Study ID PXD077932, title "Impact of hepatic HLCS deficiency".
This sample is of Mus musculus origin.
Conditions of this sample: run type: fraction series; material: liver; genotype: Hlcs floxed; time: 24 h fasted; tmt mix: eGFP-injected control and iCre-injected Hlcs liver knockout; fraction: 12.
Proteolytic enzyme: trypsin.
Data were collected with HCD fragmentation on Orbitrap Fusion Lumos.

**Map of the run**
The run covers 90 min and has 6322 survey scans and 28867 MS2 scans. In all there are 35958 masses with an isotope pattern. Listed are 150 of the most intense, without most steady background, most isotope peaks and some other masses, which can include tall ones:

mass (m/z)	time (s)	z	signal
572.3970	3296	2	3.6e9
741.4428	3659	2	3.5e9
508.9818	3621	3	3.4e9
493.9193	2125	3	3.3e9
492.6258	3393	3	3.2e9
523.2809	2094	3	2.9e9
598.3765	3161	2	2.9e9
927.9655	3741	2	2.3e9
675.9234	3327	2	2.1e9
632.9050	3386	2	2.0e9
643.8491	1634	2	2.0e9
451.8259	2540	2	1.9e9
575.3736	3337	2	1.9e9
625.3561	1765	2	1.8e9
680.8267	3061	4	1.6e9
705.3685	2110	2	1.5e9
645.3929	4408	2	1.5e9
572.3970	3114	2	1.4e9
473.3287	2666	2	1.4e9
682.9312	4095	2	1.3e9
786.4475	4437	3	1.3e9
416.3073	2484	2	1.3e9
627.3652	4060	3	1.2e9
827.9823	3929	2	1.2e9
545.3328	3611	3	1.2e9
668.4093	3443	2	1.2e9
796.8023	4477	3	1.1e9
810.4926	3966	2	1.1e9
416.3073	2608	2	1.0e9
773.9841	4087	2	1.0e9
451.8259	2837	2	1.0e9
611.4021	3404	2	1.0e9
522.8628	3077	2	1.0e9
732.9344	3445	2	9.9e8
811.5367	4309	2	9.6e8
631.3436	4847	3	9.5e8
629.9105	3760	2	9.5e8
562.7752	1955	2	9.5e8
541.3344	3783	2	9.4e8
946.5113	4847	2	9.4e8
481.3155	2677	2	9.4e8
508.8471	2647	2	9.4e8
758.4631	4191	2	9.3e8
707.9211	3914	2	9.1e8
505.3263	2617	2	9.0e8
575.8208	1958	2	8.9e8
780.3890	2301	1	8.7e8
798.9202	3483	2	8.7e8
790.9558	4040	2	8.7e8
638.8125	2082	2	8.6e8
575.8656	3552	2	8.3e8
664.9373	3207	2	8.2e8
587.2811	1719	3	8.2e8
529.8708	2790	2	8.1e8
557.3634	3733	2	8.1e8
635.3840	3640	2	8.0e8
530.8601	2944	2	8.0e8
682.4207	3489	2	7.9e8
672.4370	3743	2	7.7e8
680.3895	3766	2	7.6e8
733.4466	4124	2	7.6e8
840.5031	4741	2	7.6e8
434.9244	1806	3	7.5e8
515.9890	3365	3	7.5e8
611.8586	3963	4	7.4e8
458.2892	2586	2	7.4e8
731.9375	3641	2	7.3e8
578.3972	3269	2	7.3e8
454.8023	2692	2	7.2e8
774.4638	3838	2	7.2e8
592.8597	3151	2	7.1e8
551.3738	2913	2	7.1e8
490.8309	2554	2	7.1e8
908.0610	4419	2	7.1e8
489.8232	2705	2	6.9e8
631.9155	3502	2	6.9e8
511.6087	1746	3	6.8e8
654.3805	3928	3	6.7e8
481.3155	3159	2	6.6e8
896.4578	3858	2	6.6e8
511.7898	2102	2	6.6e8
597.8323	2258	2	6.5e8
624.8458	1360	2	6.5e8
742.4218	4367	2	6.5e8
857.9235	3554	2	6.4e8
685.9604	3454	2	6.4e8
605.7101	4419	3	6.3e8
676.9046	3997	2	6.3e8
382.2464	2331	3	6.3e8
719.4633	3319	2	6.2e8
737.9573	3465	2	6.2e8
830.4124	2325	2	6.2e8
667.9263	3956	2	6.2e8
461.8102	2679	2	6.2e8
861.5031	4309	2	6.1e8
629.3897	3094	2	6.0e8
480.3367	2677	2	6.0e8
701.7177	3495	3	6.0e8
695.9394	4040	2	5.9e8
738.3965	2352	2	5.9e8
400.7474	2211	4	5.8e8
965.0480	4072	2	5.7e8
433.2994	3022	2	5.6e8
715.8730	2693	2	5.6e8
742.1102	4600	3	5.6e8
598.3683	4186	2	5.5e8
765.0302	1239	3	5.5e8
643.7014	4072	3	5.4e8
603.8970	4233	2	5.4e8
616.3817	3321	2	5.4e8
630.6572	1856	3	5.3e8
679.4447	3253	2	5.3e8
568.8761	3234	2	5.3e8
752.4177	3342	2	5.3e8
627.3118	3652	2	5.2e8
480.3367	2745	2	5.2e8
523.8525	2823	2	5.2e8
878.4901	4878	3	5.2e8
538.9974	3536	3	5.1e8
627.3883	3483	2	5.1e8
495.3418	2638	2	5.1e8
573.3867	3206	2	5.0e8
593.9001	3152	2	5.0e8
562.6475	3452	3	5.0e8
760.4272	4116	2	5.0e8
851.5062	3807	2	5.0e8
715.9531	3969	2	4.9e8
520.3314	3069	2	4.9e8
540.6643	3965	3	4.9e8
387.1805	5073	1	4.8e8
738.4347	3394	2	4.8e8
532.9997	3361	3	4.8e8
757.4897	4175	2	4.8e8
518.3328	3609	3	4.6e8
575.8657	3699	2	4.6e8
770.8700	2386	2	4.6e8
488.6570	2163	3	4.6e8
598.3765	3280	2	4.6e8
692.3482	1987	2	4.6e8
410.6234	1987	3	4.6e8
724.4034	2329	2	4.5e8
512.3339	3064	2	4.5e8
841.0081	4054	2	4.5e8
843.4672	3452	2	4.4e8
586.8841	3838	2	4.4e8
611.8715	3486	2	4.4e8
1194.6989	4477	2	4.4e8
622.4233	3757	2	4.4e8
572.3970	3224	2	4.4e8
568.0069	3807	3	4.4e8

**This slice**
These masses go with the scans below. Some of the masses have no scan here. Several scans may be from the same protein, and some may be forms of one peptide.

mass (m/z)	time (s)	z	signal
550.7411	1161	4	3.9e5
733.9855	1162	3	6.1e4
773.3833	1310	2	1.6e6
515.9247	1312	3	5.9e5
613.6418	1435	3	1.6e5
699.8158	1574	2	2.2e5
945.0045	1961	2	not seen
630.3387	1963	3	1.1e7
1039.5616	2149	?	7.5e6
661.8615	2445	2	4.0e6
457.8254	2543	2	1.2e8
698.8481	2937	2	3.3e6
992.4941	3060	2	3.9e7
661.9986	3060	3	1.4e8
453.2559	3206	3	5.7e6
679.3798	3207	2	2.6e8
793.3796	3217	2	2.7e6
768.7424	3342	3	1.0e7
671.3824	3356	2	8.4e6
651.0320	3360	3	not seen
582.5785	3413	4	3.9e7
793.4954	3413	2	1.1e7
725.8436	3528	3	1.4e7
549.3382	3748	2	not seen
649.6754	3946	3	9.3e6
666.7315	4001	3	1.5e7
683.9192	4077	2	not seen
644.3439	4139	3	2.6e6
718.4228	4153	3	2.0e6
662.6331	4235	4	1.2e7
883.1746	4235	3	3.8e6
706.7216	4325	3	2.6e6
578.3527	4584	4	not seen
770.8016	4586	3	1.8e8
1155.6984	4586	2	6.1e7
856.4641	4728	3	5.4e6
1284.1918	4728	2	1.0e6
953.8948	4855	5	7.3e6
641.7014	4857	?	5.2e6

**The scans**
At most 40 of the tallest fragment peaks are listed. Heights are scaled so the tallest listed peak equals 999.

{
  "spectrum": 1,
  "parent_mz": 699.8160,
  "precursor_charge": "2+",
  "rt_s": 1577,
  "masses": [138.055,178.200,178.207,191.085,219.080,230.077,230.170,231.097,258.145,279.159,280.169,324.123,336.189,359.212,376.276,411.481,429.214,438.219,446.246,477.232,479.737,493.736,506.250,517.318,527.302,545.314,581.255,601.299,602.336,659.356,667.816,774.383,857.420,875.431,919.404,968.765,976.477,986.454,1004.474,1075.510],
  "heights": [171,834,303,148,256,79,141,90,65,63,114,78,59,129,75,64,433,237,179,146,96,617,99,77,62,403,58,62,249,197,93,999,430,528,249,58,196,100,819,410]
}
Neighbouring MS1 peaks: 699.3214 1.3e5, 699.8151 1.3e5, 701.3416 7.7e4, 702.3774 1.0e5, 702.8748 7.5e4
Likeliest peptide: (tmt)-ESVGGDTEAM(ox)AS
Chance of being right: 0.99
Protein: Mannose-6-phosphate isomerase (Mpi, Q924M7)
Annotated peaks:
ion	m/z
b_6	774.38
b_8	1004.47
b_7	875.43
b_7-H2O	857.42
b_9	1075.51
b_3	545.31
int(AM(ox))	219.08
b_4	602.34
b_5	659.36
a_8	976.48
b_2	446.25
int(AM(ox)-CO)	191.09
cleaved tag	230.17
b_1	359.21
prec-CH4SO++	667.82
int(TE)	231.10
int(GGD)	230.08
y_3	324.12
a_3	517.32
b_3-H2O	527.30

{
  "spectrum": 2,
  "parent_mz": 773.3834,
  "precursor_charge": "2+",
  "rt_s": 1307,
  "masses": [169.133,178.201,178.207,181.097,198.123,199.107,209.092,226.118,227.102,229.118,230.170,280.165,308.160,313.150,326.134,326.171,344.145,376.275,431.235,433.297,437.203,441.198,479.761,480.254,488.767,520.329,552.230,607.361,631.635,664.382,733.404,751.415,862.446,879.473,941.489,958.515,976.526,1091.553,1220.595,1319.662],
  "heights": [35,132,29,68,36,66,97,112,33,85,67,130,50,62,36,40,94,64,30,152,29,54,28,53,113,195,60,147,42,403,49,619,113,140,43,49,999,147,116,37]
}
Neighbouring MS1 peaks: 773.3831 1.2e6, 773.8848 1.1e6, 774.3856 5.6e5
Likeliest peptide: EPVEDPQSGSSGK(tmt)
Chance of being right: 0.99
Protein: Leucine-rich repeat flightless-interacting protein 1 (Lrrfip1, Q3UZ39)
Annotated peaks:
ion	m/z
y_8	976.53
y_6	751.42
y_5	664.38
y_3	520.33
y_2	433.30
y_4	607.36
y_9	1091.55
y_7	879.47
y_10	1220.60
y_8++	488.77
y_7-NH3	862.45
int(PQ)	226.12
b_2-H2O	209.09
int(VED)	344.15
int(VE)	229.12
cleaved tag	230.17
a_2	199.11
y_1	376.28
int(PQS)	313.15
b_5-H2O	552.23
int(PVED)	441.20
y_8-NH3++	480.25
b_3-H2O	308.16
y_6-H2O	733.40
y_8-H2O	958.52
b_3	326.17
y_11	1319.66
int(PQ-CO)	198.12
int(VED-H2O)	326.13
b_2	227.10
y_7-H2O++	431.24
b_4-H2O	437.20
y_8-H2O++	479.76

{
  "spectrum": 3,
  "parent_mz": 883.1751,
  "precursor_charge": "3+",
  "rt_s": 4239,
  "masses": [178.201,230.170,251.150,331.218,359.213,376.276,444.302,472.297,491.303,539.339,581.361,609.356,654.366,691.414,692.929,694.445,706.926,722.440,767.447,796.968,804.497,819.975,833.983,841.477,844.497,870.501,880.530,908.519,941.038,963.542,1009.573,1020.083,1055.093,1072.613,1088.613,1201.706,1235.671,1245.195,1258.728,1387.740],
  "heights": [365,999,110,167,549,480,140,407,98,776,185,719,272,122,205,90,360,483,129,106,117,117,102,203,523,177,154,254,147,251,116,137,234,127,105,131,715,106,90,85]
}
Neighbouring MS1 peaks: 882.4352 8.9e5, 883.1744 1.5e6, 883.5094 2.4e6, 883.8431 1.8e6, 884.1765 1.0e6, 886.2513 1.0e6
Likeliest peptide: (tmt)-EIHLWFK(tmt)PEELIDYK(tmt)
Chance of being right: 0.99
Protein: Nucleoside diphosphate kinase (Nme1nme2, E9PZF0)
Annotated peaks:
ion	m/z
cleaved tag	230.17
y_2	539.34
b_3	609.36
y_8	1235.67
b_1	359.21
b_4	722.44
y_1	376.28
b_2	472.30
b_7++	706.93
y_3	654.37
b_5	908.52
y_11++	963.54
b_13++	1055.09
a_3	581.36
y_10++	870.50
a_1	331.22
y_5	880.53
b_11++	941.04
a_2	444.30
y_12++	1020.08
y_4	767.45
int(WFK(tmt))	691.41
int(LWFK(tmt))	804.50
b_9++	819.98
y_6	1009.57
int(IH)	251.15
y_9++	796.97
y_13++	1088.61
a_4	694.45

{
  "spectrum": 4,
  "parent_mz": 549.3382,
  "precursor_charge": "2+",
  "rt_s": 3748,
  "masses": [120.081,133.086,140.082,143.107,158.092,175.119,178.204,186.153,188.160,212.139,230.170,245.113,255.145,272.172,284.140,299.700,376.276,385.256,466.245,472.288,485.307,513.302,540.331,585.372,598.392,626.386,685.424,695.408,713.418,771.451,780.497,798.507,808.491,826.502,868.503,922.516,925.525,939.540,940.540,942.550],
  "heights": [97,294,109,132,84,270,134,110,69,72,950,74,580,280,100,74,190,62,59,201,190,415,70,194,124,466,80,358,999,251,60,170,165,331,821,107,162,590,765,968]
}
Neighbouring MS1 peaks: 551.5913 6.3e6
Likeliest peptide: (tmt)-PWISLPR
Chance of being right: 0.90
Annotated peaks:
ion	m/z
b_4	713.42
cleaved tag	230.17
y_2-NH3	255.15
b_3	626.39
b_2	513.30
b_4-H2O	695.41
b_5	826.50
y_2	272.17
y_1	175.12
y_6	771.45
y_4	472.29
y_5	585.37
a_2	485.31
a_5	798.51
b_5-H2O	808.49
a_3	598.39
y_1-NH3	158.09
a_4	685.42
prec-H2O++	540.33
y_3	385.26

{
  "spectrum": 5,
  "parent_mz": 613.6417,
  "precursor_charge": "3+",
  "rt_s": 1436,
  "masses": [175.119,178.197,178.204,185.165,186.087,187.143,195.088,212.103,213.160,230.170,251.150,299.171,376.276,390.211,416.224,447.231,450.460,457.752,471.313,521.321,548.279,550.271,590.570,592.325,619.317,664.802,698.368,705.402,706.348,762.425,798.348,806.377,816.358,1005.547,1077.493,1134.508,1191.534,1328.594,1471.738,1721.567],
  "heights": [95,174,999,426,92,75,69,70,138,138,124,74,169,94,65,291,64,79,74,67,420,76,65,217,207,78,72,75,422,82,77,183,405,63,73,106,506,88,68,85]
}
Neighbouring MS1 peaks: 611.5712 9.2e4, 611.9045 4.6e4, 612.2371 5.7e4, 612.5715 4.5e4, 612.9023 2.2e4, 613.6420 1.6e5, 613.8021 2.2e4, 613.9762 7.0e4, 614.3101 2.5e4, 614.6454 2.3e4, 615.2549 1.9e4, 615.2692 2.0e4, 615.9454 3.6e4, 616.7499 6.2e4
Likeliest peptide: no peptide assigned

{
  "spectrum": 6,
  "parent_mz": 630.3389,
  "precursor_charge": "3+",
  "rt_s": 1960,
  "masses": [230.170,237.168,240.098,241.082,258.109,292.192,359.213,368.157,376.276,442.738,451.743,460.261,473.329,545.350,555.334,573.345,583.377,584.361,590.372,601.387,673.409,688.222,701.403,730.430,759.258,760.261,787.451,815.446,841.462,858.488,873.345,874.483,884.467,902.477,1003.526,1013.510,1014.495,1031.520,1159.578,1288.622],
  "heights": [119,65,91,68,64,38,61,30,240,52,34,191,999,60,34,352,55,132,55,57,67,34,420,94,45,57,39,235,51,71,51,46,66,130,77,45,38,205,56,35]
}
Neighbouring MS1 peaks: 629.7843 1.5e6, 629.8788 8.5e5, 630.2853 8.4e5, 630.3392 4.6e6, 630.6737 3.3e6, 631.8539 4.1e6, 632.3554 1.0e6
Likeliest peptide: (tmt)-ETLQNSEQEQPK(tmt)
Chance of being right: 0.99
Protein: Leucine-rich repeat flightless-interacting protein 1 (Lrrfip1, Q3UZ39)
Annotated peaks:
ion	m/z
y_2	473.33
b_4	701.40
b_3	573.35
y_1	376.28
b_5	815.45
b_7	1031.52
b_2	460.26
y_3-NH3	584.36
b_6	902.48
cleaved tag	230.17
y_4	730.43
int(EQ-H2O)	240.10
a_7	1003.53
y_5	858.49
a_4	673.41
b_6-H2O	884.47
y_2++	237.17
int(EQ)	258.11
b_1	359.21
a_3	545.35
y_3	601.39
b_8	1159.58
y_3-H2O	583.38
y_5-NH3	841.46
a_6	874.48
b_7-H2O	1013.51
a_5	787.45
b_7-NH3	1014.50
b_9	1288.62
b_3-H2O	555.33

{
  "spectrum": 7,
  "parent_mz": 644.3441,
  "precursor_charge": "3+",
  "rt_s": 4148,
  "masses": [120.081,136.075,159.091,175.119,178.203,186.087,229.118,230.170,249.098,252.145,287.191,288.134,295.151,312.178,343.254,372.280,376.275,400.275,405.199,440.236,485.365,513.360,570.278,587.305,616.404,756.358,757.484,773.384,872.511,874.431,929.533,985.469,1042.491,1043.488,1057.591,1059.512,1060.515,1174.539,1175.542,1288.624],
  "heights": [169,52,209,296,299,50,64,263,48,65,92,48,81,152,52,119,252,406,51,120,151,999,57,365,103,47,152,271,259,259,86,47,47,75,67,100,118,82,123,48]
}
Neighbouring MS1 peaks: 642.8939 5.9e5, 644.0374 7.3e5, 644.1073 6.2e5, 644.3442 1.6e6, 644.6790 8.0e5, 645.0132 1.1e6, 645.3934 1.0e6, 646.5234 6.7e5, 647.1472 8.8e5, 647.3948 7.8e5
Likeliest peptide: (tmt)-GLLMLDGQTWFQHR
Chance of being right: 0.99
Protein: Cytochrome P450 4A12A (Cyp4a12a, Q91WL5)
Annotated peaks:
ion	m/z
b_3	513.36
b_2	400.28
y_4	587.31
y_1	175.12
y_5	773.38
cleaved tag	230.17
y_6	874.43
b_6	872.51
imm(W)	159.09
imm(F)	120.08
y_2	312.18
b_5	757.48
a_3	485.37
y_3	440.24
a_2	372.28
y_8 isotope	1060.52
y_8	1059.51
b_1	287.19
b_7	929.53
y_9	1174.54
y_2-NH3	295.15
b_8	1057.59
int(LD)	229.12
y_4-NH3	570.28
int(GQ)	186.09
int(TW)	288.13
y_8-NH3	1042.49
y_5-NH3	756.36
y_7-NH3	985.47

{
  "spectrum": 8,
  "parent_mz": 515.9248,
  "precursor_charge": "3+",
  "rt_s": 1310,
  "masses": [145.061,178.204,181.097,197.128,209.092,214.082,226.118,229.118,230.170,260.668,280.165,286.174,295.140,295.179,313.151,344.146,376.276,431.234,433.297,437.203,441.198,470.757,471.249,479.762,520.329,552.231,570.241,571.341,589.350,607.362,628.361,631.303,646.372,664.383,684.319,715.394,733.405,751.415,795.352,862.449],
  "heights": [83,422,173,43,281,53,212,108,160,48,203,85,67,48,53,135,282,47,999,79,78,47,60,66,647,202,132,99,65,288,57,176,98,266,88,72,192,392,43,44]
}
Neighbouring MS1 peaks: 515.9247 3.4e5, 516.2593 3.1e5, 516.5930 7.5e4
The same neutral mass as scan 2, in a different charge state and at about the same time. Shared peaks include scan 2's y_1, y_2, y_3, y_4, y_5 and y_6.
Likeliest peptide: EPVEDPQSGSSGK(tmt)
Chance of being right: 0.99
Protein: Leucine-rich repeat flightless-interacting protein 1 (Lrrfip1, Q3UZ39)
Annotated peaks:
ion	m/z
y_2	433.30
y_3	520.33
y_6	751.42
y_4	607.36
y_1	376.28
b_2-H2O	209.09
y_5	664.38
int(PQ)	226.12
b_5-H2O	552.23
y_6-H2O	733.41
cleaved tag	230.17
int(VED)	344.15
b_5	570.24
int(VE)	229.12
y_5-H2O	646.37
int(SG)	145.06
b_4-H2O	437.20
int(PVED)	441.20
int(PQS-H2O)	295.14
y_8-H2O++	479.76
y_4-H2O	589.35
int(PQS)	313.15
y_4-H2O++	295.18
y_3++	260.67
y_7-H2O++	431.23
y_7-NH3	862.45
b_7	795.35
int(PV)	197.13

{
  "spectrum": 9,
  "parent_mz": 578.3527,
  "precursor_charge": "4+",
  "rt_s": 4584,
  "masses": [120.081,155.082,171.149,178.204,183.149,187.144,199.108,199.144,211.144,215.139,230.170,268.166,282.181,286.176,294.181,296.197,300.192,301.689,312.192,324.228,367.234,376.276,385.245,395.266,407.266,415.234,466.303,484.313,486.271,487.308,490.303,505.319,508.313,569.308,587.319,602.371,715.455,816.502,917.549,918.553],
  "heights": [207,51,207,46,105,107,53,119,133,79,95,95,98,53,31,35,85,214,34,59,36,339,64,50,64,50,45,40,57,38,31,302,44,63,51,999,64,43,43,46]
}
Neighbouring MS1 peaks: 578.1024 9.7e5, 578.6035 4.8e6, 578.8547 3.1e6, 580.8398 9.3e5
Likeliest peptide: VVTIAPGLFATPLLTTLPEK(tmt)
Chance of being right: 0.90
Protein: 3-hydroxyacyl-CoA dehydrogenase type-2 (Hsd17b10, O08756)
Annotated peaks:
ion	m/z
y_3	602.37
y_1	376.28
y_2	505.32
y_3++	301.69
imm(F)	120.08
a_2	171.15
int(PL)	211.14
b_2	199.14
int(TI-CO)	187.14
int(PL-CO)	183.15
b_3-H2O	282.18
cleaved tag	230.17
int(PGL)	268.17
b_3	300.19
int(TI)	215.14
y_4	715.46
int(VTIA)	385.25
int(PLL)	324.23
int(PGLFA)	486.27
int(TP)	199.11
int(TIA)	286.18
int(PG)	155.08
int(PGLFAT)	587.32
int(PGLF)	415.23
b_4-H2O	395.27
y_6 isotope	918.55
b_5-H2O	466.30
y_6	917.55
y_5	816.50
b_5	484.31
y_2-H2O	487.31
int(TPL)	312.19
int(TPL-H2O)	294.18

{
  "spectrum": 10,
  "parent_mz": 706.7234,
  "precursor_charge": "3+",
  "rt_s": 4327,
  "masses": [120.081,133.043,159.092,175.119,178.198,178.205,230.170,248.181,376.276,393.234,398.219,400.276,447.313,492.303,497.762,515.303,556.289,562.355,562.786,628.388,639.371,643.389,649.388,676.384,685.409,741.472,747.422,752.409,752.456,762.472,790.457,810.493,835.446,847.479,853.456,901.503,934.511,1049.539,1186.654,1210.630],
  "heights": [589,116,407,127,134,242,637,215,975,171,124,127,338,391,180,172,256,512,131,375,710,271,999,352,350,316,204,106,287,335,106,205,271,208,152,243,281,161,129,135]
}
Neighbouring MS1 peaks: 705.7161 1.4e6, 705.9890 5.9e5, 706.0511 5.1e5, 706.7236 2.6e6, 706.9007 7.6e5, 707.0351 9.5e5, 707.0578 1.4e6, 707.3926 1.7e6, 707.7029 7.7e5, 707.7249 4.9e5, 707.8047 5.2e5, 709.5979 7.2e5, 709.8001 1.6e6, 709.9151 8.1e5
Likeliest peptide: LFHGTPVTIENFLSWK(tmt)
Chance of being right: 0.99
Protein: RWD domain-containing protein 1 (Rwdd1, Q9CQK7)
Annotated peaks:
ion	m/z
y_3	649.39
y_1	376.28
cleaved tag	230.17
imm(F)	120.08
y_2	562.36
imm(W)	159.09
y_4	762.47
b_8-H2O	835.45
b_5	556.29
b_8	853.46
b_3	398.22
b_7	752.41

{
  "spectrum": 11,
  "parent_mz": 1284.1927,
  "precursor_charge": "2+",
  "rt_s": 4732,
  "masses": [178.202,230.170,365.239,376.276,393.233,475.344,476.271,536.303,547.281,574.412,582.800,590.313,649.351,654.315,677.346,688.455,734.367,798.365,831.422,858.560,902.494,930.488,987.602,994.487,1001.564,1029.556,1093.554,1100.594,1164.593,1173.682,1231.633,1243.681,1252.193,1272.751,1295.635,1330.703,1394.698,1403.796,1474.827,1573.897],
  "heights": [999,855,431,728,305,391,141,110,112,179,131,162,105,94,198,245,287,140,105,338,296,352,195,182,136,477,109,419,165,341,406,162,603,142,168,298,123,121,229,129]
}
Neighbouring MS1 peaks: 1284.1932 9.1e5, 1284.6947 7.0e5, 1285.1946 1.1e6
Likeliest peptide: (tmt)-YM(ox)NSGPVVAMVWEGLNVVK(tmt)
Chance of being right: 0.99
Protein: Nucleoside diphosphate kinase (Nme1nme2, E9PZF0)
Annotated peaks:
ion	m/z
cleaved tag	230.17
y_1	376.28
prec-CH4SO++	1252.19
b_8-CH4SO	1029.56
a_1	365.24
b_9-CH4SO	1100.59
b_10-CH4SO	1231.63
y_2	475.34
b_7-CH4SO	930.49
y_8	1173.68
y_6	858.56
b_1	393.23
b_11-CH4SO	1330.70
b_5-CH4SO	734.37
y_4	688.46
y_11	1474.83
b_4-CH4SO	677.35
y_7	987.60
b_7	994.49
y_3	574.41
b_10	1295.64
b_9	1164.59
b_3-CH4SO	590.31
y_9	1272.75
b_2-CH4SO	476.27
b_5	798.37
y_12	1573.90
b_11	1394.70
y_10	1403.80
b_8	1093.55
b_6-CH4SO	831.42
b_3	654.32

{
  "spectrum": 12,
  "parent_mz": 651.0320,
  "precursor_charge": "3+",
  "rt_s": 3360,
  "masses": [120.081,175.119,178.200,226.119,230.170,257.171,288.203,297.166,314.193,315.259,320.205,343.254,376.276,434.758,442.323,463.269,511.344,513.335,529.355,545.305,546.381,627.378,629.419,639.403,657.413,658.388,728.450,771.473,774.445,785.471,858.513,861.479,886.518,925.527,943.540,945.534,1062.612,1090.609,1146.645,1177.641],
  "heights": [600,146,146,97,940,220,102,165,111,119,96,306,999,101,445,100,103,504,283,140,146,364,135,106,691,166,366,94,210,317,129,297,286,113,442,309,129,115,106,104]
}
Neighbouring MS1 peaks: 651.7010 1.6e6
Likeliest peptide: (tmt)-LVSQAGTGFSFNHK(tmt)
Chance of being right: 0.99
Protein: Large ribosomal subunit protein bL33m (Mrpl33, Q9CQP0)
Annotated peaks:
ion	m/z
y_1	376.28
cleaved tag	230.17
b_4	657.41
imm(F)	120.08
y_2	513.34
b_2	442.32
b_8	943.54
b_5	728.45
y_3	627.38
b_6	785.47
b_1	343.25
y_5	861.48
b_7	886.52
b_3	529.36
y_2++	257.17
y_4	774.45
a_4	629.42
a_9	1062.61
a_1	315.26
b_9	1090.61
b_8-H2O	925.53
y_3++	314.19
b_4-H2O	639.40
b_10	1177.64
b_3-H2O	511.34

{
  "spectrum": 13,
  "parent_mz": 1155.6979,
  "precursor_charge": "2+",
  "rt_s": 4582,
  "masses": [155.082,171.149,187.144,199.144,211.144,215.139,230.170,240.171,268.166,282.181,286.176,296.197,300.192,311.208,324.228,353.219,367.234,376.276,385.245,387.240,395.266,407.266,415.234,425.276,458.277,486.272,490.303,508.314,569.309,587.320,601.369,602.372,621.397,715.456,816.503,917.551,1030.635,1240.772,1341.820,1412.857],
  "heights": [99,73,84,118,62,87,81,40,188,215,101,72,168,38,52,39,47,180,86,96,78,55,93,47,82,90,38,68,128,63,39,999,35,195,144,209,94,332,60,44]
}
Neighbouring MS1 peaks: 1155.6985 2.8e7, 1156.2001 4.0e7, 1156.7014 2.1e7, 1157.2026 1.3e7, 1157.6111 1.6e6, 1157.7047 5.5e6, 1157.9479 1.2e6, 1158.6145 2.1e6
The same neutral mass as scan 9, in a different charge state and at about the same time. Recurring here: scan 9's b_2, b_3, y_1, y_3, y_4, y_5 and y_6.
Likeliest peptide: VVTIAPGLFATPLLTTLPEK(tmt)
Chance of being right: 0.99
Protein: 3-hydroxyacyl-CoA dehydrogenase type-2 (Hsd17b10, O08756)
Annotated peaks:
ion	m/z
y_3	602.37
y_9	1240.77
b_3-H2O	282.18
y_6	917.55
y_4	715.46
int(PGL)	268.17
y_1	376.28
b_3	300.19
y_5	816.50
b_2	199.14
int(TIA)	286.18
int(PG)	155.08
y_7	1030.64
int(PGLF)	415.23
int(PGLFA)	486.27
int(TI)	215.14
int(VTIA)	385.25
int(TI-CO)	187.14
cleaved tag	230.17
b_4-H2O	395.27
a_2	171.15
int(PGLFAT)	587.32
int(PL)	211.14
y_10	1341.82
int(PLL)	324.23
int(TPLL)	425.28
y_11	1412.86

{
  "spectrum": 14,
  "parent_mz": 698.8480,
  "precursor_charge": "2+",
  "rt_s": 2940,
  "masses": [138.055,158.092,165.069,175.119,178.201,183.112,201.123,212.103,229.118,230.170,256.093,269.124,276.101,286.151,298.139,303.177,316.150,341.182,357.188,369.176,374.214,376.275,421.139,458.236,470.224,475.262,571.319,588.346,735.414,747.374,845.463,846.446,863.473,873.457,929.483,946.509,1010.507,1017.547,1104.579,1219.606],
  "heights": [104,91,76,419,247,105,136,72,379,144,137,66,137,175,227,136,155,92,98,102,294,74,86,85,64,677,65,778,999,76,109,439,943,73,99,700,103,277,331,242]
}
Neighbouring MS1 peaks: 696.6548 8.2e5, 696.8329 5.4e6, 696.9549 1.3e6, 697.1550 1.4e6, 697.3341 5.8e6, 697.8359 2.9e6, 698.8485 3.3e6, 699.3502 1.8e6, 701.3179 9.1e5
Likeliest peptide: LDSAM(ox)QFLTAQR
Chance of being right: 0.99
Protein: Protoporphyrinogen oxidase (Ppox, P51175)
Annotated peaks:
ion	m/z
y_6	735.41
y_7	863.47
y_5	588.35
y_8-CH4SO	946.51
y_4	475.26
y_7-NH3	846.45
y_1	175.12
b_2	229.12
y_10-CH4SO	1104.58
y_3	374.21
y_9-CH4SO	1017.55
y_11-CH4SO	1219.61
b_3-H2O	298.14
y_2-NH3	286.15
b_3	316.15
int(M(ox)Q)	276.10
y_2	303.18
a_2	201.12
y_7-H2O	845.46
y_8	1010.51
b_4-H2O	369.18
y_3-NH3	357.19
y_1-NH3	158.09
int(DSAM(ox))	421.14
y_4-NH3	458.24
y_5-NH3	571.32
b_5-CH4SO	470.22

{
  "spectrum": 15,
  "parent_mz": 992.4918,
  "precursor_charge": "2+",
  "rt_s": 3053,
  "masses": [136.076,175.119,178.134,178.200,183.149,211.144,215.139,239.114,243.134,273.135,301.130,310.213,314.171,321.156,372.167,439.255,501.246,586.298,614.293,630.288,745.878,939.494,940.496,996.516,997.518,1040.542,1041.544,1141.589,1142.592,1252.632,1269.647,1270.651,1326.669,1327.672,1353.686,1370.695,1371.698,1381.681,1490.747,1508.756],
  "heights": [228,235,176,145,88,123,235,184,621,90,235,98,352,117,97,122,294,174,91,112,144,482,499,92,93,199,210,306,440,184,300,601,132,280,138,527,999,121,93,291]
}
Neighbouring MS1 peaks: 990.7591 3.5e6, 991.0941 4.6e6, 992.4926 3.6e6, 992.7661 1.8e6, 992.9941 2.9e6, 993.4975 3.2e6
Likeliest peptide: LEAYHTQTTPLVEYYR
Chance of being right: 0.99
Protein: Adenylate kinase 2, mitochondrial (Ak2, Q9WTP6)
Annotated peaks:
ion	m/z
b_2	243.13
y_11	1370.70
y_7 isotope	940.50
y_7	939.49
b_3	314.17
y_9	1141.59
y_10	1269.65
y_3	501.25
y_1	175.12
a_2	215.14
int(YH)	301.13
imm(Y)	136.08
y_8 isotope	1041.54
y_8	1040.54
int(HT)	239.11
y_10-NH3	1252.63
a_5	586.30
int(PL)	211.14
int(PLVE)	439.26
y_2-NH3	321.16
y_4	630.29
int(PLV)	310.21
int(AYH)	372.17
b_5	614.29
int(YH-CO)	273.14
int(PL-CO)	183.15

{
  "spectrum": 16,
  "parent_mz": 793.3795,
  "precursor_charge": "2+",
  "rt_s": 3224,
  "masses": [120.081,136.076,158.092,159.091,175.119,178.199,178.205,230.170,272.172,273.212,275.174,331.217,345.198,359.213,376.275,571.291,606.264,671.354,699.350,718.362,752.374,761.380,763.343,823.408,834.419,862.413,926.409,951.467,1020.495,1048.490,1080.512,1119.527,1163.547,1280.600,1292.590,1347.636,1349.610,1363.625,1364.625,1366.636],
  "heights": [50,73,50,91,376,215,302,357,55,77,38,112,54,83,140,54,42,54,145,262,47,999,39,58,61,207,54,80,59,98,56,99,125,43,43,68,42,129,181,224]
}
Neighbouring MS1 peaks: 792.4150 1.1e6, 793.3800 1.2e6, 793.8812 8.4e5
Likeliest peptide: (tmt)-EM(ox)EQYWAIDR
Chance of being right: 0.99
Protein: Complement component C8 beta chain (C8b, Q8BH35)
Annotated peaks:
ion	m/z
prec-CH4SO++	761.38
y_1	175.12
cleaved tag	230.17
b_5-CH4SO	862.41
b_4-CH4SO	699.35
y_9-CH4SO	1163.55
a_1	331.22
b_7-CH4SO	1119.53
b_6-CH4SO	1048.49
imm(W)	159.09
b_1	359.21
y_7	951.47
imm(Y)	136.08
b_9-CH4SO	1347.64
y_6	823.41
y_8	1080.51
b_5	926.41
b_3-CH4SO	571.29
y_1-NH3	158.09
b_4	763.34

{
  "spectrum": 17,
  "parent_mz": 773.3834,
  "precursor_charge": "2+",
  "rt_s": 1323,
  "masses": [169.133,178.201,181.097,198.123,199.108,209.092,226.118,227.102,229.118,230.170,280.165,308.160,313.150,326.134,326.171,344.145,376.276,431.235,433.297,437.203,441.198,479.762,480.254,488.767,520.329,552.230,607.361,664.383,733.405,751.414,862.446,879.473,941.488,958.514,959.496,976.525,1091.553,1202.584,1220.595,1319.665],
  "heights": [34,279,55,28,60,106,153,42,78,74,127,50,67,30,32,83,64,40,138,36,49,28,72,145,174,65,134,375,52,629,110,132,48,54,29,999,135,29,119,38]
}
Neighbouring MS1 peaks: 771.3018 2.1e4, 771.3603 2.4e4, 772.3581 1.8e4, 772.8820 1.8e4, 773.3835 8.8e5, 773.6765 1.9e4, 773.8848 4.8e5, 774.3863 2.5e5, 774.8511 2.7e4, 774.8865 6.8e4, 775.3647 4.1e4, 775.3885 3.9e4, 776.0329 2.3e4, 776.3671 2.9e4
Same precursor as scan 2 and at about the same time. Recurring here: scan 2's y_5, y_6, y_7, y_8, y_8++, y_9, y_10 and y_11.
Likeliest peptide: EPVEDPQSGSSGK(tmt)
Chance of being right: 0.99
Protein: Leucine-rich repeat flightless-interacting protein 1 (Lrrfip1, Q3UZ39)
Annotated peaks:
ion	m/z
y_8	976.53
y_6	751.41
y_5	664.38
y_3	520.33
int(PQ)	226.12
y_8++	488.77
y_2	433.30
y_9	1091.55
y_4	607.36
y_7	879.47
y_10	1220.60
y_7-NH3	862.45
b_2-H2O	209.09
int(VED)	344.15
int(VE)	229.12
cleaved tag	230.17
y_8-NH3++	480.25
int(PQS)	313.15
b_5-H2O	552.23
y_1	376.28
a_2	199.11
y_8-H2O	958.51
y_6-H2O	733.41
b_3-H2O	308.16
int(PVED)	441.20
b_2	227.10
y_7-H2O++	431.24
y_11	1319.67
b_4-H2O	437.20
b_3	326.17
int(VED-H2O)	326.13
y_8-NH3	959.50
y_10-H2O	1202.58
y_8-H2O++	479.76
int(PQ-CO)	198.12

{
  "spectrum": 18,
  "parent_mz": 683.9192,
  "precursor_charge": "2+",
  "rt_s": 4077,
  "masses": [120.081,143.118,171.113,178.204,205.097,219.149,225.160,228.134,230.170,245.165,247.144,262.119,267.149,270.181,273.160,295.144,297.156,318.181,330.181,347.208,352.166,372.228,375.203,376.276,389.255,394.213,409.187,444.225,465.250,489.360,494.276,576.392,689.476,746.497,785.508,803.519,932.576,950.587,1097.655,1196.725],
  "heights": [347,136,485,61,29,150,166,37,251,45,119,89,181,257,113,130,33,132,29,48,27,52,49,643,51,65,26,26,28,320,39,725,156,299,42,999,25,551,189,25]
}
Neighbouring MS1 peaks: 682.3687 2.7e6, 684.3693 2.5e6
Likeliest peptide: VAVFFGGLSIK(tmt)
Chance of being right: 0.99
Protein: Spliceosome RNA helicase Ddx39b (Ddx39b, Q9Z1N5)
Annotated peaks:
ion	m/z
y_6	803.52
y_3	576.39
y_1	376.28
y_7	950.59
b_2	171.11
imm(F)	120.08
y_2	489.36
y_5	746.50
b_3	270.18
cleaved tag	230.17
y_8	1097.66
int(FF-CO)	267.15
y_4	689.48
int(VF-CO)	219.15
a_2	143.12
int(AVF)	318.18
int(FF)	295.14
int(VF)	247.14
int(FGG)	262.12
int(VFF)	394.21
int(FGGL)	375.20
y_6-H2O	785.51
int(GGL)	228.13
int(FG)	205.10
int(AVFF)	465.25
int(FFG)	352.17
int(FFGG)	409.19
y_7-H2O	932.58
y_9	1196.73

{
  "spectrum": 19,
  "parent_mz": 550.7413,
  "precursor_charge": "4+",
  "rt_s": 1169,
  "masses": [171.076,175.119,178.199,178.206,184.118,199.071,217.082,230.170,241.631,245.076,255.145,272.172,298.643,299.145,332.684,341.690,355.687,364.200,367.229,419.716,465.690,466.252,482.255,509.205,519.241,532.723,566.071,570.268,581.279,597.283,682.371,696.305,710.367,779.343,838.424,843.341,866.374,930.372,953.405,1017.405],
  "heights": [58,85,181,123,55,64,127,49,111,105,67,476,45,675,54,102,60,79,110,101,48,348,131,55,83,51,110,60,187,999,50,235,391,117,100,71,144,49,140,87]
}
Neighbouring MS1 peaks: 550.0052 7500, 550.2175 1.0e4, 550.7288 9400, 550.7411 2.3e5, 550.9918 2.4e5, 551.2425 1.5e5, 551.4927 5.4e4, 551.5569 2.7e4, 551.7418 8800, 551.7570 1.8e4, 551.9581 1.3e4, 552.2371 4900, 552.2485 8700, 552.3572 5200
Likeliest peptide: (tmt)-HDDLQTDESSM(ox)DDGHPR
Chance of being right: 0.99
Protein: Ran-binding protein 10 (Ranbp10, Q6VN19)
Annotated peaks:
ion	m/z
b_3	597.28
b_3++	299.15
y_2	272.17
b_4	710.37
y_4	466.25
y_6	696.31
y_5	581.28
y_8-CH4SO	866.37
y_9-CH4SO	953.41
b_2	482.26
int(TD)	217.08
y_7-CH4SO	779.34
b_2++	241.63
b_1	367.23
int(DE)	245.08
b_5++	419.72
b_5	838.42
y_9	1017.41
y_1	175.12
b_7-NH3++	519.24
y_7	843.34
y_2-NH3	255.15
int(TD-H2O)	199.07
b_4++	355.69
y_9++	509.21
b_1++	184.12
a_4	682.37
cleaved tag	230.17
y_8	930.37
y_8++	465.69

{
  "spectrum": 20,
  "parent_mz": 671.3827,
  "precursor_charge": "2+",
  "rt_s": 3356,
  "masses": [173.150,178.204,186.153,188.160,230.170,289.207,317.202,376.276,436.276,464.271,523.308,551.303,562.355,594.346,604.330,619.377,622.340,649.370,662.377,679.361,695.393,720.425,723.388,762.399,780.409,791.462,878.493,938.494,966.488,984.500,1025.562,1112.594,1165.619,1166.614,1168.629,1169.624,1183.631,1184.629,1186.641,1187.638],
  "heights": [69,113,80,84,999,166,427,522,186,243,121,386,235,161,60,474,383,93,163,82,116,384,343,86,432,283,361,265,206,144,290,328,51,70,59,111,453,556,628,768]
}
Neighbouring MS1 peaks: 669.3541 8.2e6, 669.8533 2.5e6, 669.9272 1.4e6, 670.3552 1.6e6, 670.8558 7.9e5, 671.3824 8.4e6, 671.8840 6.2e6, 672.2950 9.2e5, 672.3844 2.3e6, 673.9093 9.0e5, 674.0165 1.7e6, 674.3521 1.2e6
Likeliest peptide: (tmt)-SFSATGWK(tmt)
Chance of being right: 0.99
Protein: Kynurenine--oxoglutarate transaminase 1 (Kyat1, Q8BTY1)
Annotated peaks:
ion	m/z
cleaved tag	230.17
y_1	376.28
y_3	619.38
b_6	780.41
b_1	317.20
b_3	551.30
y_4	720.43
b_4	622.34
y_6	878.49
b_5	723.39
y_7	1025.56
y_5	791.46
a_7	938.49
b_2	464.27
y_2	562.36
b_7	966.49
a_2	436.28
a_1	289.21
prec-H2O++	662.38
a_4	594.35
a_3	523.31
a_5	695.39
b_6-H2O	762.40
b_4-H2O	604.33

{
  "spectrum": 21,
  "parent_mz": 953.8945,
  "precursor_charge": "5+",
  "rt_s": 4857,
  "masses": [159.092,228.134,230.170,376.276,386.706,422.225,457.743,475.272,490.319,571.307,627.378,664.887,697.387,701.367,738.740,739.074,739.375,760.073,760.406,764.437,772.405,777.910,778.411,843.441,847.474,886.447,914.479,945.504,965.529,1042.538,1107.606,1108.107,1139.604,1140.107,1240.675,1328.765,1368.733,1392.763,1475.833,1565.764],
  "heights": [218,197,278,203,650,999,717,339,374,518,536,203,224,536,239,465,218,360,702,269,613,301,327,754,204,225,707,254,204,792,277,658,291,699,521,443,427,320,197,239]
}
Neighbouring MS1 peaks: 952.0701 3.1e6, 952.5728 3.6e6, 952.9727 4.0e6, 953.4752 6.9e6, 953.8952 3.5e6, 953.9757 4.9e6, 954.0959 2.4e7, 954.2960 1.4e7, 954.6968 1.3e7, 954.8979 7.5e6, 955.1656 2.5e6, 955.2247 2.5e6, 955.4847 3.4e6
Likeliest peptide: (tmt)-GSTPEAAAQVVQWVSFADSDIVPPASTWVFPTLGIM(ox)HHNK(tmt)
Chance of being right: 0.90
Protein: Elongation factor 1-gamma (Eef1g, Q9D8N0)
Annotated peaks:
ion	m/z
b_9	1042.54
b_7	843.44
b_8	914.48
y_18+++ isotope	760.41
y_18++ isotope	1140.11
y_18-CH4SO++ isotope	1108.11
b_6	772.41
y_3	627.38
b_5	701.37
b_11	1240.68
y_10-CH4SO	1328.77
b_12	1368.73
y_2	490.32
y_18+++	760.07
b_3	475.27
y_10	1392.76
y_18++	1139.60
cleaved tag	230.17
y_18-CH4SO++	1107.61
y_4	764.44
imm(W)	159.09
y_5-CH4SO	847.47
y_1	376.28
int(QV)	228.13
y_11-CH4SO	1475.83

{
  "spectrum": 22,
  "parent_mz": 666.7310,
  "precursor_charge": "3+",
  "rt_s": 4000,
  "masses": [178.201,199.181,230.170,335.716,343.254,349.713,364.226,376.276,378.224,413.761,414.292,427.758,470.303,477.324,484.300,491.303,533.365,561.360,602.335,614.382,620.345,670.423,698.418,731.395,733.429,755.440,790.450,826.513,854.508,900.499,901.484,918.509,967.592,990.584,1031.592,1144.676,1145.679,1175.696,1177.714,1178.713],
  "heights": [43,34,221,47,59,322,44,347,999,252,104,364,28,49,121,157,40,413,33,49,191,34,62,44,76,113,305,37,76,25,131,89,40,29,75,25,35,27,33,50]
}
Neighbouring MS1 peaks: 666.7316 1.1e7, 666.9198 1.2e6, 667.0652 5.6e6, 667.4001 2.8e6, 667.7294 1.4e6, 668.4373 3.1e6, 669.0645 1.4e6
Likeliest peptide: (tmt)-LAFHGVLLQGLEDK(tmt)
Chance of being right: 0.99
Protein: Selenocysteine-specific elongation factor (Eefsec, Q9JHW4)
Annotated peaks:
ion	m/z
b_5++	378.22
b_3	561.36
b_6++	427.76
y_1	376.28
b_4++	349.71
y_5	790.45
cleaved tag	230.17
y_3	620.35
y_2	491.30
y_6-NH3	901.48
b_7++	484.30
b_5	755.44
b_2	414.29
y_6	918.51
b_6	854.51
y_4	733.43
y_7	1031.59
b_4	698.42
b_1	343.25
a_3	533.37
b_7	967.59
a_6	826.51
y_8 isotope	1145.68
a_4	670.42
y_3-H2O	602.34
y_6-H2O	900.50
y_8	1144.68

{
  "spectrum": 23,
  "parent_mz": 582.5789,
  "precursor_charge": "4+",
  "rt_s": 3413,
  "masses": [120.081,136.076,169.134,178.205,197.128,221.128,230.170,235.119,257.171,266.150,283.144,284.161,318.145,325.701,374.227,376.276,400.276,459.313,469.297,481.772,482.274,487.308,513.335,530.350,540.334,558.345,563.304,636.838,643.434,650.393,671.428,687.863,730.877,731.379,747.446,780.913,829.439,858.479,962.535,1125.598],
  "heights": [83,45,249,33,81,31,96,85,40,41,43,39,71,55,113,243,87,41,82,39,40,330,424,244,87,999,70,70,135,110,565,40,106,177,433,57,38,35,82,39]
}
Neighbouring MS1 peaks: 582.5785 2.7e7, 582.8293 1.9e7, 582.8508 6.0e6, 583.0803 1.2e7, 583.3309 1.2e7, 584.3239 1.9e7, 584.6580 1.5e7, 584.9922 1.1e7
Likeliest peptide: (tmt)-GLSAIPVSTFYSQPHHK(tmt)
Chance of being right: 0.99
Protein: Kynurenine--oxoglutarate transaminase 1 (Kyat1, Q8BTY1)
Annotated peaks:
ion	m/z
b_4	558.35
b_5	671.43
y_4	747.45
y_2	513.34
b_3	487.31
int(PV-CO)	169.13
a_4	530.35
y_1	376.28
y_10++ isotope	731.38
a_5	643.43
y_4++	374.23
y_3	650.39
y_10++	730.88
cleaved tag	230.17
b_4-H2O	540.33
b_2	400.28
int(PH)	235.12
imm(F)	120.08
b_3-H2O	469.30
y_6	962.54
int(PV)	197.13
y_7++	563.30
y_8++	636.84
y_3++	325.70
imm(Y)	136.08
int(PVS-H2O)	266.15
a_3	459.31
y_2++	257.17
y_6++ isotope	482.27
int(PVS)	284.16
y_7	1125.60
y_6++	481.77
y_5-NH3	858.48

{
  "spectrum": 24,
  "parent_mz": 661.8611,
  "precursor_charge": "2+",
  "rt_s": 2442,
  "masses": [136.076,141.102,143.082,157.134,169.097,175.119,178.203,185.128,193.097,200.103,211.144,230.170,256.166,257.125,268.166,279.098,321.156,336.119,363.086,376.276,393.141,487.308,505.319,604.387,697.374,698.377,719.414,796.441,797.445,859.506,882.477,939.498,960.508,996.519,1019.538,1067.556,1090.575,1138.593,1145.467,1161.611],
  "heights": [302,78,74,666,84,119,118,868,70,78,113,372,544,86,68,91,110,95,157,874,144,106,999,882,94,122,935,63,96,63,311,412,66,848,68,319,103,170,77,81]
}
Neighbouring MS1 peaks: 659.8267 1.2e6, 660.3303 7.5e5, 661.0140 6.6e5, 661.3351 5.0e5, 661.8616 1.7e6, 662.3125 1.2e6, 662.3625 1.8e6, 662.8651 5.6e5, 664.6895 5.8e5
Likeliest peptide: ALAAGGYDVEK(tmt)
Chance of being right: 0.99
Protein: Histone H1.5 (H1-5, P43276)
Annotated peaks:
ion	m/z
y_2	505.32
y_4	719.41
y_3	604.39
y_1	376.28
b_2	185.13
y_7	996.52
a_2	157.13
b_3	256.17
y_6	939.50
cleaved tag	230.17
y_8	1067.56
y_5	882.48
imm(Y)	136.08
y_9	1138.59
int(GGYD)	393.14
y_2-H2O	487.31
int(GYD)	336.12
int(YD)	279.10
int(AAGG)	257.13
int(AAG)	200.10
int(AA)	143.08

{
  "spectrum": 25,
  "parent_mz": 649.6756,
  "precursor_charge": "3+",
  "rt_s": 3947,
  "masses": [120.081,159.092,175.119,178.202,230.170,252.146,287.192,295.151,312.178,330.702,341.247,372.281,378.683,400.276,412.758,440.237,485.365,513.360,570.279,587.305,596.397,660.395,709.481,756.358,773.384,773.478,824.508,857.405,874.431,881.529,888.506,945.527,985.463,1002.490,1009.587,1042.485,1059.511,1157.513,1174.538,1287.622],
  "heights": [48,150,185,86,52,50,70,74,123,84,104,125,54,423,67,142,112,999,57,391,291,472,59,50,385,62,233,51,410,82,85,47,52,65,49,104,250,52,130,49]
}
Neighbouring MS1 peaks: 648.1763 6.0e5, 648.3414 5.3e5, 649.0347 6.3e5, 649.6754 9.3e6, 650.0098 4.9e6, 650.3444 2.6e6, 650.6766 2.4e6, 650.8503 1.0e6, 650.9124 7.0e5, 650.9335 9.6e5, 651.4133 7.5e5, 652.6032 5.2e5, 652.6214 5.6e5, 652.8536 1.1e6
Relative to scan 7, the neutral mass is about 15.99 Da heavier. Recurring here: scan 7's y_1, y_2, y_3, y_4, y_5, y_6, y_8 and y_9. Moved by the same mass: scan 7's b_5 to 773.48, b_6 to 888.51, b_7 to 945.53.
Likeliest peptide: (tmt)-GLLM(ox)LDGQTWFQHR
Chance of being right: 0.99
Protein: Cytochrome P450 4A12A (Cyp4a12a, Q91WL5)
Annotated peaks:
ion	m/z
b_3	513.36
b_4	660.40
b_2	400.28
y_6	874.43
y_4	587.31
y_5	773.38
b_4-CH4SO	596.40
y_8	1059.51
b_6-CH4SO	824.51
y_1	175.12
imm(W)	159.09
y_3	440.24
y_9	1174.54
a_2	372.28
y_2	312.18
a_3	485.37
y_8-NH3	1042.49
b_6	888.51
b_7-CH4SO	881.53
y_2-NH3	295.15
b_1	287.19
y_7	1002.49
b_5	773.48
b_5-CH4SO	709.48
y_4-NH3	570.28
y_5-NH3++	378.68
y_9-NH3	1157.51
cleaved tag	230.17
y_7-NH3	985.46
y_6-NH3	857.41
y_5-NH3	756.36
b_8-CH4SO	1009.59
y_10	1287.62
imm(F)	120.08
b_7	945.53

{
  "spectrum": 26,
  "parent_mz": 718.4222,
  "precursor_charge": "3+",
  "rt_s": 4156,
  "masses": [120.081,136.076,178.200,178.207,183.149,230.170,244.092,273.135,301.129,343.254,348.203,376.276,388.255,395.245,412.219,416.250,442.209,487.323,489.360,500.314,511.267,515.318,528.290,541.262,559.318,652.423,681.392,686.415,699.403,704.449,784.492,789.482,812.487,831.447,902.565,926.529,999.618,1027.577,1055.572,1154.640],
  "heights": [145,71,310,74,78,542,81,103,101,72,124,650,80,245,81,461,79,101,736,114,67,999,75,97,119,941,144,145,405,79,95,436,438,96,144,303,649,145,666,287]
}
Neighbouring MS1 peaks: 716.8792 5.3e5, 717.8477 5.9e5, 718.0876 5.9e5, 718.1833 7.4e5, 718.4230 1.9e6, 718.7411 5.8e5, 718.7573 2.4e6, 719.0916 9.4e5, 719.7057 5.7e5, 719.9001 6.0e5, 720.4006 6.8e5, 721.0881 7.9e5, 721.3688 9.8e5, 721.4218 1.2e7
Likeliest peptide: (tmt)-WVPSLNEVPLHYLK(tmt)
Chance of being right: 0.99
Protein: Mini-chromosome maintenance complex-binding protein (Mcmbp, Q8R3C0)
Annotated peaks:
ion	m/z
b_2	515.32
y_3	652.42
y_2	489.36
b_7	1055.57
y_1	376.28
y_6	999.62
cleaved tag	230.17
b_1	416.25
b_5	812.49
y_4	789.48
b_4	699.40
b_6	926.53
b_8	1154.64
y_4++	395.25
a_7	1027.58
b_4-H2O	681.39
y_5	902.57
int(PLH)	348.20
y_6++	500.31
int(HY-CO)	273.14
a_2	487.32
int(HY)	301.13
int(PSLNE)	541.26
a_5	784.49
int(NE)	244.09
int(PSLN)	412.22
a_1	388.26
imm(Y)	136.08
int(PLHY)	511.27

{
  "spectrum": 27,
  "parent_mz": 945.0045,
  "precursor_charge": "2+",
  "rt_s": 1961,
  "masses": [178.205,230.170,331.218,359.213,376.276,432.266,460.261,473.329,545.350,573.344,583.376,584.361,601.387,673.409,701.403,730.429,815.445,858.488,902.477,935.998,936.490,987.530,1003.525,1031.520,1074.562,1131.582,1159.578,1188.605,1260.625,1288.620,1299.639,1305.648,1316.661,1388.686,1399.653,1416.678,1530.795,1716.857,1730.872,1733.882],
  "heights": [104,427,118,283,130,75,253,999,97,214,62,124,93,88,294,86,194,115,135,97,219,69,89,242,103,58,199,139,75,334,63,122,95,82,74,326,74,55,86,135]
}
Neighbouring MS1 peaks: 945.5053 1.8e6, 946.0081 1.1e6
Same neutral mass as scan 6, at another charge and at about the same time. The peaks in common include that scan's b_7, b_8, b_9, y_1, y_2, y_3, y_4 and y_5.
Likeliest peptide: (tmt)-ETLQNSEQEQPK(tmt)
Chance of being right: 0.99
Protein: Leucine-rich repeat flightless-interacting protein 1 (Lrrfip1, Q3UZ39)
Annotated peaks:
ion	m/z
y_2	473.33
cleaved tag	230.17
b_9	1288.62
b_10	1416.68
b_4	701.40
b_1	359.21
b_2	460.26
b_7	1031.52
prec-NH3++	936.49
b_3	573.34
b_8	1159.58
b_5	815.45
y_8	1188.61
b_6	902.48
y_1	376.28
y_3-NH3	584.36
a_1	331.22
y_5	858.49
y_7	1074.56
a_3	545.35
prec-H2O++	936.00
y_9	1316.66
y_3	601.39
a_7	1003.53
a_4	673.41
y_4	730.43
a_10	1388.69
a_2	432.27
a_9	1260.63
y_11	1530.80
b_10-NH3	1399.65
y_6	987.53
y_9-NH3	1299.64
y_3-H2O	583.38
a_8	1131.58

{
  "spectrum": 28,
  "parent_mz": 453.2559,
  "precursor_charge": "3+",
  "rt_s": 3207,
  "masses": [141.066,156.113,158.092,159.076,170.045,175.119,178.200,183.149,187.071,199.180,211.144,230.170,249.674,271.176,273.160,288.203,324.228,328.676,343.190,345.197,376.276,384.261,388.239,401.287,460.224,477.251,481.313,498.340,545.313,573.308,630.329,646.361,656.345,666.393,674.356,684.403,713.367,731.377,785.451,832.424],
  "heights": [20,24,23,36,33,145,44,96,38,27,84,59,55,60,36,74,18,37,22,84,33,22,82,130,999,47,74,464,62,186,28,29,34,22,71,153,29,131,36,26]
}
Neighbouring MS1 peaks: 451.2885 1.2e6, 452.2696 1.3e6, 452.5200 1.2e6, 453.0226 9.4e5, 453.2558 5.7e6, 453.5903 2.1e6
Likeliest peptide: (tmt)-DDITGEPLIR
Chance of being right: 0.99
Protein: Adenylate kinase 2, mitochondrial (Ak2, Q9WTP6)
Annotated peaks:
ion	m/z
b_2	460.22
y_4	498.34
b_3	573.31
y_6	684.40
y_1	175.12
b_5	731.38
y_3	401.29
int(PL-CO)	183.15
b_1	345.20
int(PL)	211.14
y_2	288.20
y_4-NH3	481.31
b_4	674.36
a_3	545.31
y_2-NH3	271.18
cleaved tag	230.17
y_4++	249.67
int(GE)	187.07
int(TG)	159.08
y_7	785.45
b_4-H2O	656.35
a_4	646.36
b_5-H2O	713.37
y_1-NH3	158.09
y_6-H2O	666.39
y_3-NH3	384.26
int(TG-H2O)	141.07
int(PLI)	324.23

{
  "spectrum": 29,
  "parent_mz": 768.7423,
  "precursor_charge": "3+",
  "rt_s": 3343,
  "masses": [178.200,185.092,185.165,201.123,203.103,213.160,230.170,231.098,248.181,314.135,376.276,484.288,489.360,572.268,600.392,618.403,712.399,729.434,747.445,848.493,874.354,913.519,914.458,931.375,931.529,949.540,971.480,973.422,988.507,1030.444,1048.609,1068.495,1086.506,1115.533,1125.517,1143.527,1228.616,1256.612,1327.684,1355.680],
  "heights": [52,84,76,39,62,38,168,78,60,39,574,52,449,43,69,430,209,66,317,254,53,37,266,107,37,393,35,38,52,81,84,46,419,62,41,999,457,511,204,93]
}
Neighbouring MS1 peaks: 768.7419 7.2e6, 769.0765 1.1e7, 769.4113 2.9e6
Likeliest peptide: IVDRIDSDGDGLVTTEELK(tmt)
Chance of being right: 0.99
Protein: Reticulocalbin-1 (Rcn1, Q05186)
Annotated peaks:
ion	m/z
b_11	1143.53
y_1	376.28
b_12	1256.61
a_12	1228.62
y_2	489.36
y_3	618.40
b_10	1086.51
y_6	949.54
y_4	747.45
b_8	914.46
y_5	848.49
b_6	712.40
a_13	1327.68
cleaved tag	230.17
b_13	1355.68
y_7	1048.61
int(TT-H2O)	185.09
int(TE)	231.10
a_2	185.17
y_3-H2O	600.39
y_4-H2O	729.43
int(TT)	203.10
a_11	1115.53
b_4	484.29
b_10-H2O	1068.50
b_11++	572.27
b_11-H2O	1125.52
int(VT)	201.12
b_2	213.16
y_6-H2O	931.53
b_9	971.48

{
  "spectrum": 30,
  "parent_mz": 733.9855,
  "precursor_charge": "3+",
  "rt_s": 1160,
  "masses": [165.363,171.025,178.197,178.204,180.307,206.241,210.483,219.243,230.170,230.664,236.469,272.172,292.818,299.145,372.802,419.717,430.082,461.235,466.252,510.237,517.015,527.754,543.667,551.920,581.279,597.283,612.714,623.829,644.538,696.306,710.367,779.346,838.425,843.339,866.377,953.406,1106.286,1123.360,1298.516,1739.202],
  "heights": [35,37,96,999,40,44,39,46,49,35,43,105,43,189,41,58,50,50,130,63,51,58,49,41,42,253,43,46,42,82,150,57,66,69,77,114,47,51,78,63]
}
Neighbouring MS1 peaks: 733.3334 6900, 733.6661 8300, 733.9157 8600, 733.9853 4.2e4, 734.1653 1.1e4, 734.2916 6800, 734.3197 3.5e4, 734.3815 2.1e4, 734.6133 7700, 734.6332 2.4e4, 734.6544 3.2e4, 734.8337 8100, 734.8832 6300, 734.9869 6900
The same neutral mass as scan 19, in a different charge state and at about the same time. Recurring here: scan 19's b_4, b_5, b_5++, y_2, y_4, y_5, y_6 and y_7.
Likeliest peptide: (tmt)-HDDLQTDESSM(ox)DDGHPR
Chance of being right: 0.99
Protein: Ran-binding protein 10 (Ranbp10, Q6VN19)
Annotated peaks:
ion	m/z
b_3	597.28
b_3++	299.15
b_4	710.37
y_4	466.25
y_9-CH4SO	953.41
y_2	272.17
y_6	696.31
y_12-CH4SO	1298.52
y_8-CH4SO	866.38
y_7	843.34
b_5	838.43
b_7++	527.75
b_5++	419.72
y_7-CH4SO	779.35
b_6-H2O++	461.24
cleaved tag	230.17
y_5	581.28

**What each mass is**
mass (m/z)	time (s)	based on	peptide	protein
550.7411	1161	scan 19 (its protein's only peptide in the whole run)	(tmt)-HDDLQTDESSM(ox)DDGHPR	Ranbp10 (rests on one peptide)
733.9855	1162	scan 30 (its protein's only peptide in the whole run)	(tmt)-HDDLQTDESSM(ox)DDGHPR	Ranbp10 (rests on one peptide)
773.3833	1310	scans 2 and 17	EPVEDPQSGSSGK(tmt)	Lrrfip1
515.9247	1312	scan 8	EPVEDPQSGSSGK(tmt)	Lrrfip1
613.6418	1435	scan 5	unknown	-
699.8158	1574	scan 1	(tmt)-ESVGGDTEAM(ox)AS	Mpi
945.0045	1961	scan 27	(tmt)-ETLQNSEQEQPK(tmt)	Lrrfip1
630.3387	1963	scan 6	(tmt)-ETLQNSEQEQPK(tmt)	Lrrfip1
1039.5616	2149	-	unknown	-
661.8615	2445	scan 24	ALAAGGYDVEK(tmt)	H1-5
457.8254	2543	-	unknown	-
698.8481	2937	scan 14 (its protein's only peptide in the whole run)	LDSAM(ox)QFLTAQR	Ppox (rests on one peptide)
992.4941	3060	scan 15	LEAYHTQTTPLVEYYR	Ak2
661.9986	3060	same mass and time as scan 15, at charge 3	LEAYHTQTTPLVEYYR	Ak2
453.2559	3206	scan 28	(tmt)-DDITGEPLIR	Ak2
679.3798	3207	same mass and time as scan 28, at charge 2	(tmt)-DDITGEPLIR	Ak2
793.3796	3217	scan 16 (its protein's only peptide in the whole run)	(tmt)-EM(ox)EQYWAIDR	C8b (rests on one peptide)
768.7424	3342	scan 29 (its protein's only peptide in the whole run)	IVDRIDSDGDGLVTTEELK(tmt)	Rcn1 (rests on one peptide)
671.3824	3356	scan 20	(tmt)-SFSATGWK(tmt)	Kyat1
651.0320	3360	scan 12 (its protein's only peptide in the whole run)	(tmt)-LVSQAGTGFSFNHK(tmt)	Mrpl33 (rests on one peptide)
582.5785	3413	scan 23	(tmt)-GLSAIPVSTFYSQPHHK(tmt)	Kyat1
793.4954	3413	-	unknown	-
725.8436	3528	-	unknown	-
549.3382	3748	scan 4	(tmt)-PWISLPR	-
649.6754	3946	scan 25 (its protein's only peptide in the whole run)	(tmt)-GLLM(ox)LDGQTWFQHR	Cyp4a12a (rests on one peptide)
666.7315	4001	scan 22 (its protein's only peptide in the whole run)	(tmt)-LAFHGVLLQGLEDK(tmt)	Eefsec (rests on one peptide)
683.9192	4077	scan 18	VAVFFGGLSIK(tmt)	Ddx39b
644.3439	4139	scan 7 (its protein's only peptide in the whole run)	(tmt)-GLLMLDGQTWFQHR	Cyp4a12a (rests on one peptide)
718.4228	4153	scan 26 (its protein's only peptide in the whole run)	(tmt)-WVPSLNEVPLHYLK(tmt)	Mcmbp (rests on one peptide)
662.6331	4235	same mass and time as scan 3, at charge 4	(tmt)-EIHLWFK(tmt)PEELIDYK(tmt)	Nme1nme2
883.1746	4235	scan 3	(tmt)-EIHLWFK(tmt)PEELIDYK(tmt)	Nme1nme2
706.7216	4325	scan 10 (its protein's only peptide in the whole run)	LFHGTPVTIENFLSWK(tmt)	Rwdd1 (rests on one peptide)
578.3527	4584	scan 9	VVTIAPGLFATPLLTTLPEK(tmt)	Hsd17b10
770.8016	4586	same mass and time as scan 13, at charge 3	VVTIAPGLFATPLLTTLPEK(tmt)	Hsd17b10
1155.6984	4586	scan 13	VVTIAPGLFATPLLTTLPEK(tmt)	Hsd17b10
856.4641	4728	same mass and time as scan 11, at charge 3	(tmt)-YM(ox)NSGPVVAMVWEGLNVVK(tmt)	Nme1nme2
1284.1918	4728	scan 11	(tmt)-YM(ox)NSGPVVAMVWEGLNVVK(tmt)	Nme1nme2
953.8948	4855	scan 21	(tmt)-GSTPEAAAQVVQWVSFADSDIVPPASTWVFPTLGIM(ox)HHNK(tmt)	Eef1g
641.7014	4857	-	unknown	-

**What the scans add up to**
- Scans 2, 6, 8, 17 and 27: 2 peptides of Leucine-rich repeat flightless-interacting protein 1 (Lrrfip1, Q3UZ39). These scans cover residues 260-271 and 616-628 of its 729 residues.
- Scans 3 and 11: 2 peptides of Nucleoside diphosphate kinase (Nme1nme2, E9PZF0). These scans cover residues 182-200 and 244-258 of its 267 residues.
- Scans 15 and 28: 2 peptides of Adenylate kinase 2, mitochondrial (Ak2, Q9WTP6). These scans cover residues 165-174 and 187-202 of its 239 residues.
- Scans 20 and 23: 2 peptides of Kynurenine--oxoglutarate transaminase 1 (Kyat1, Q8BTY1). These scans cover residues 248-255 and 375-391 of its 424 residues.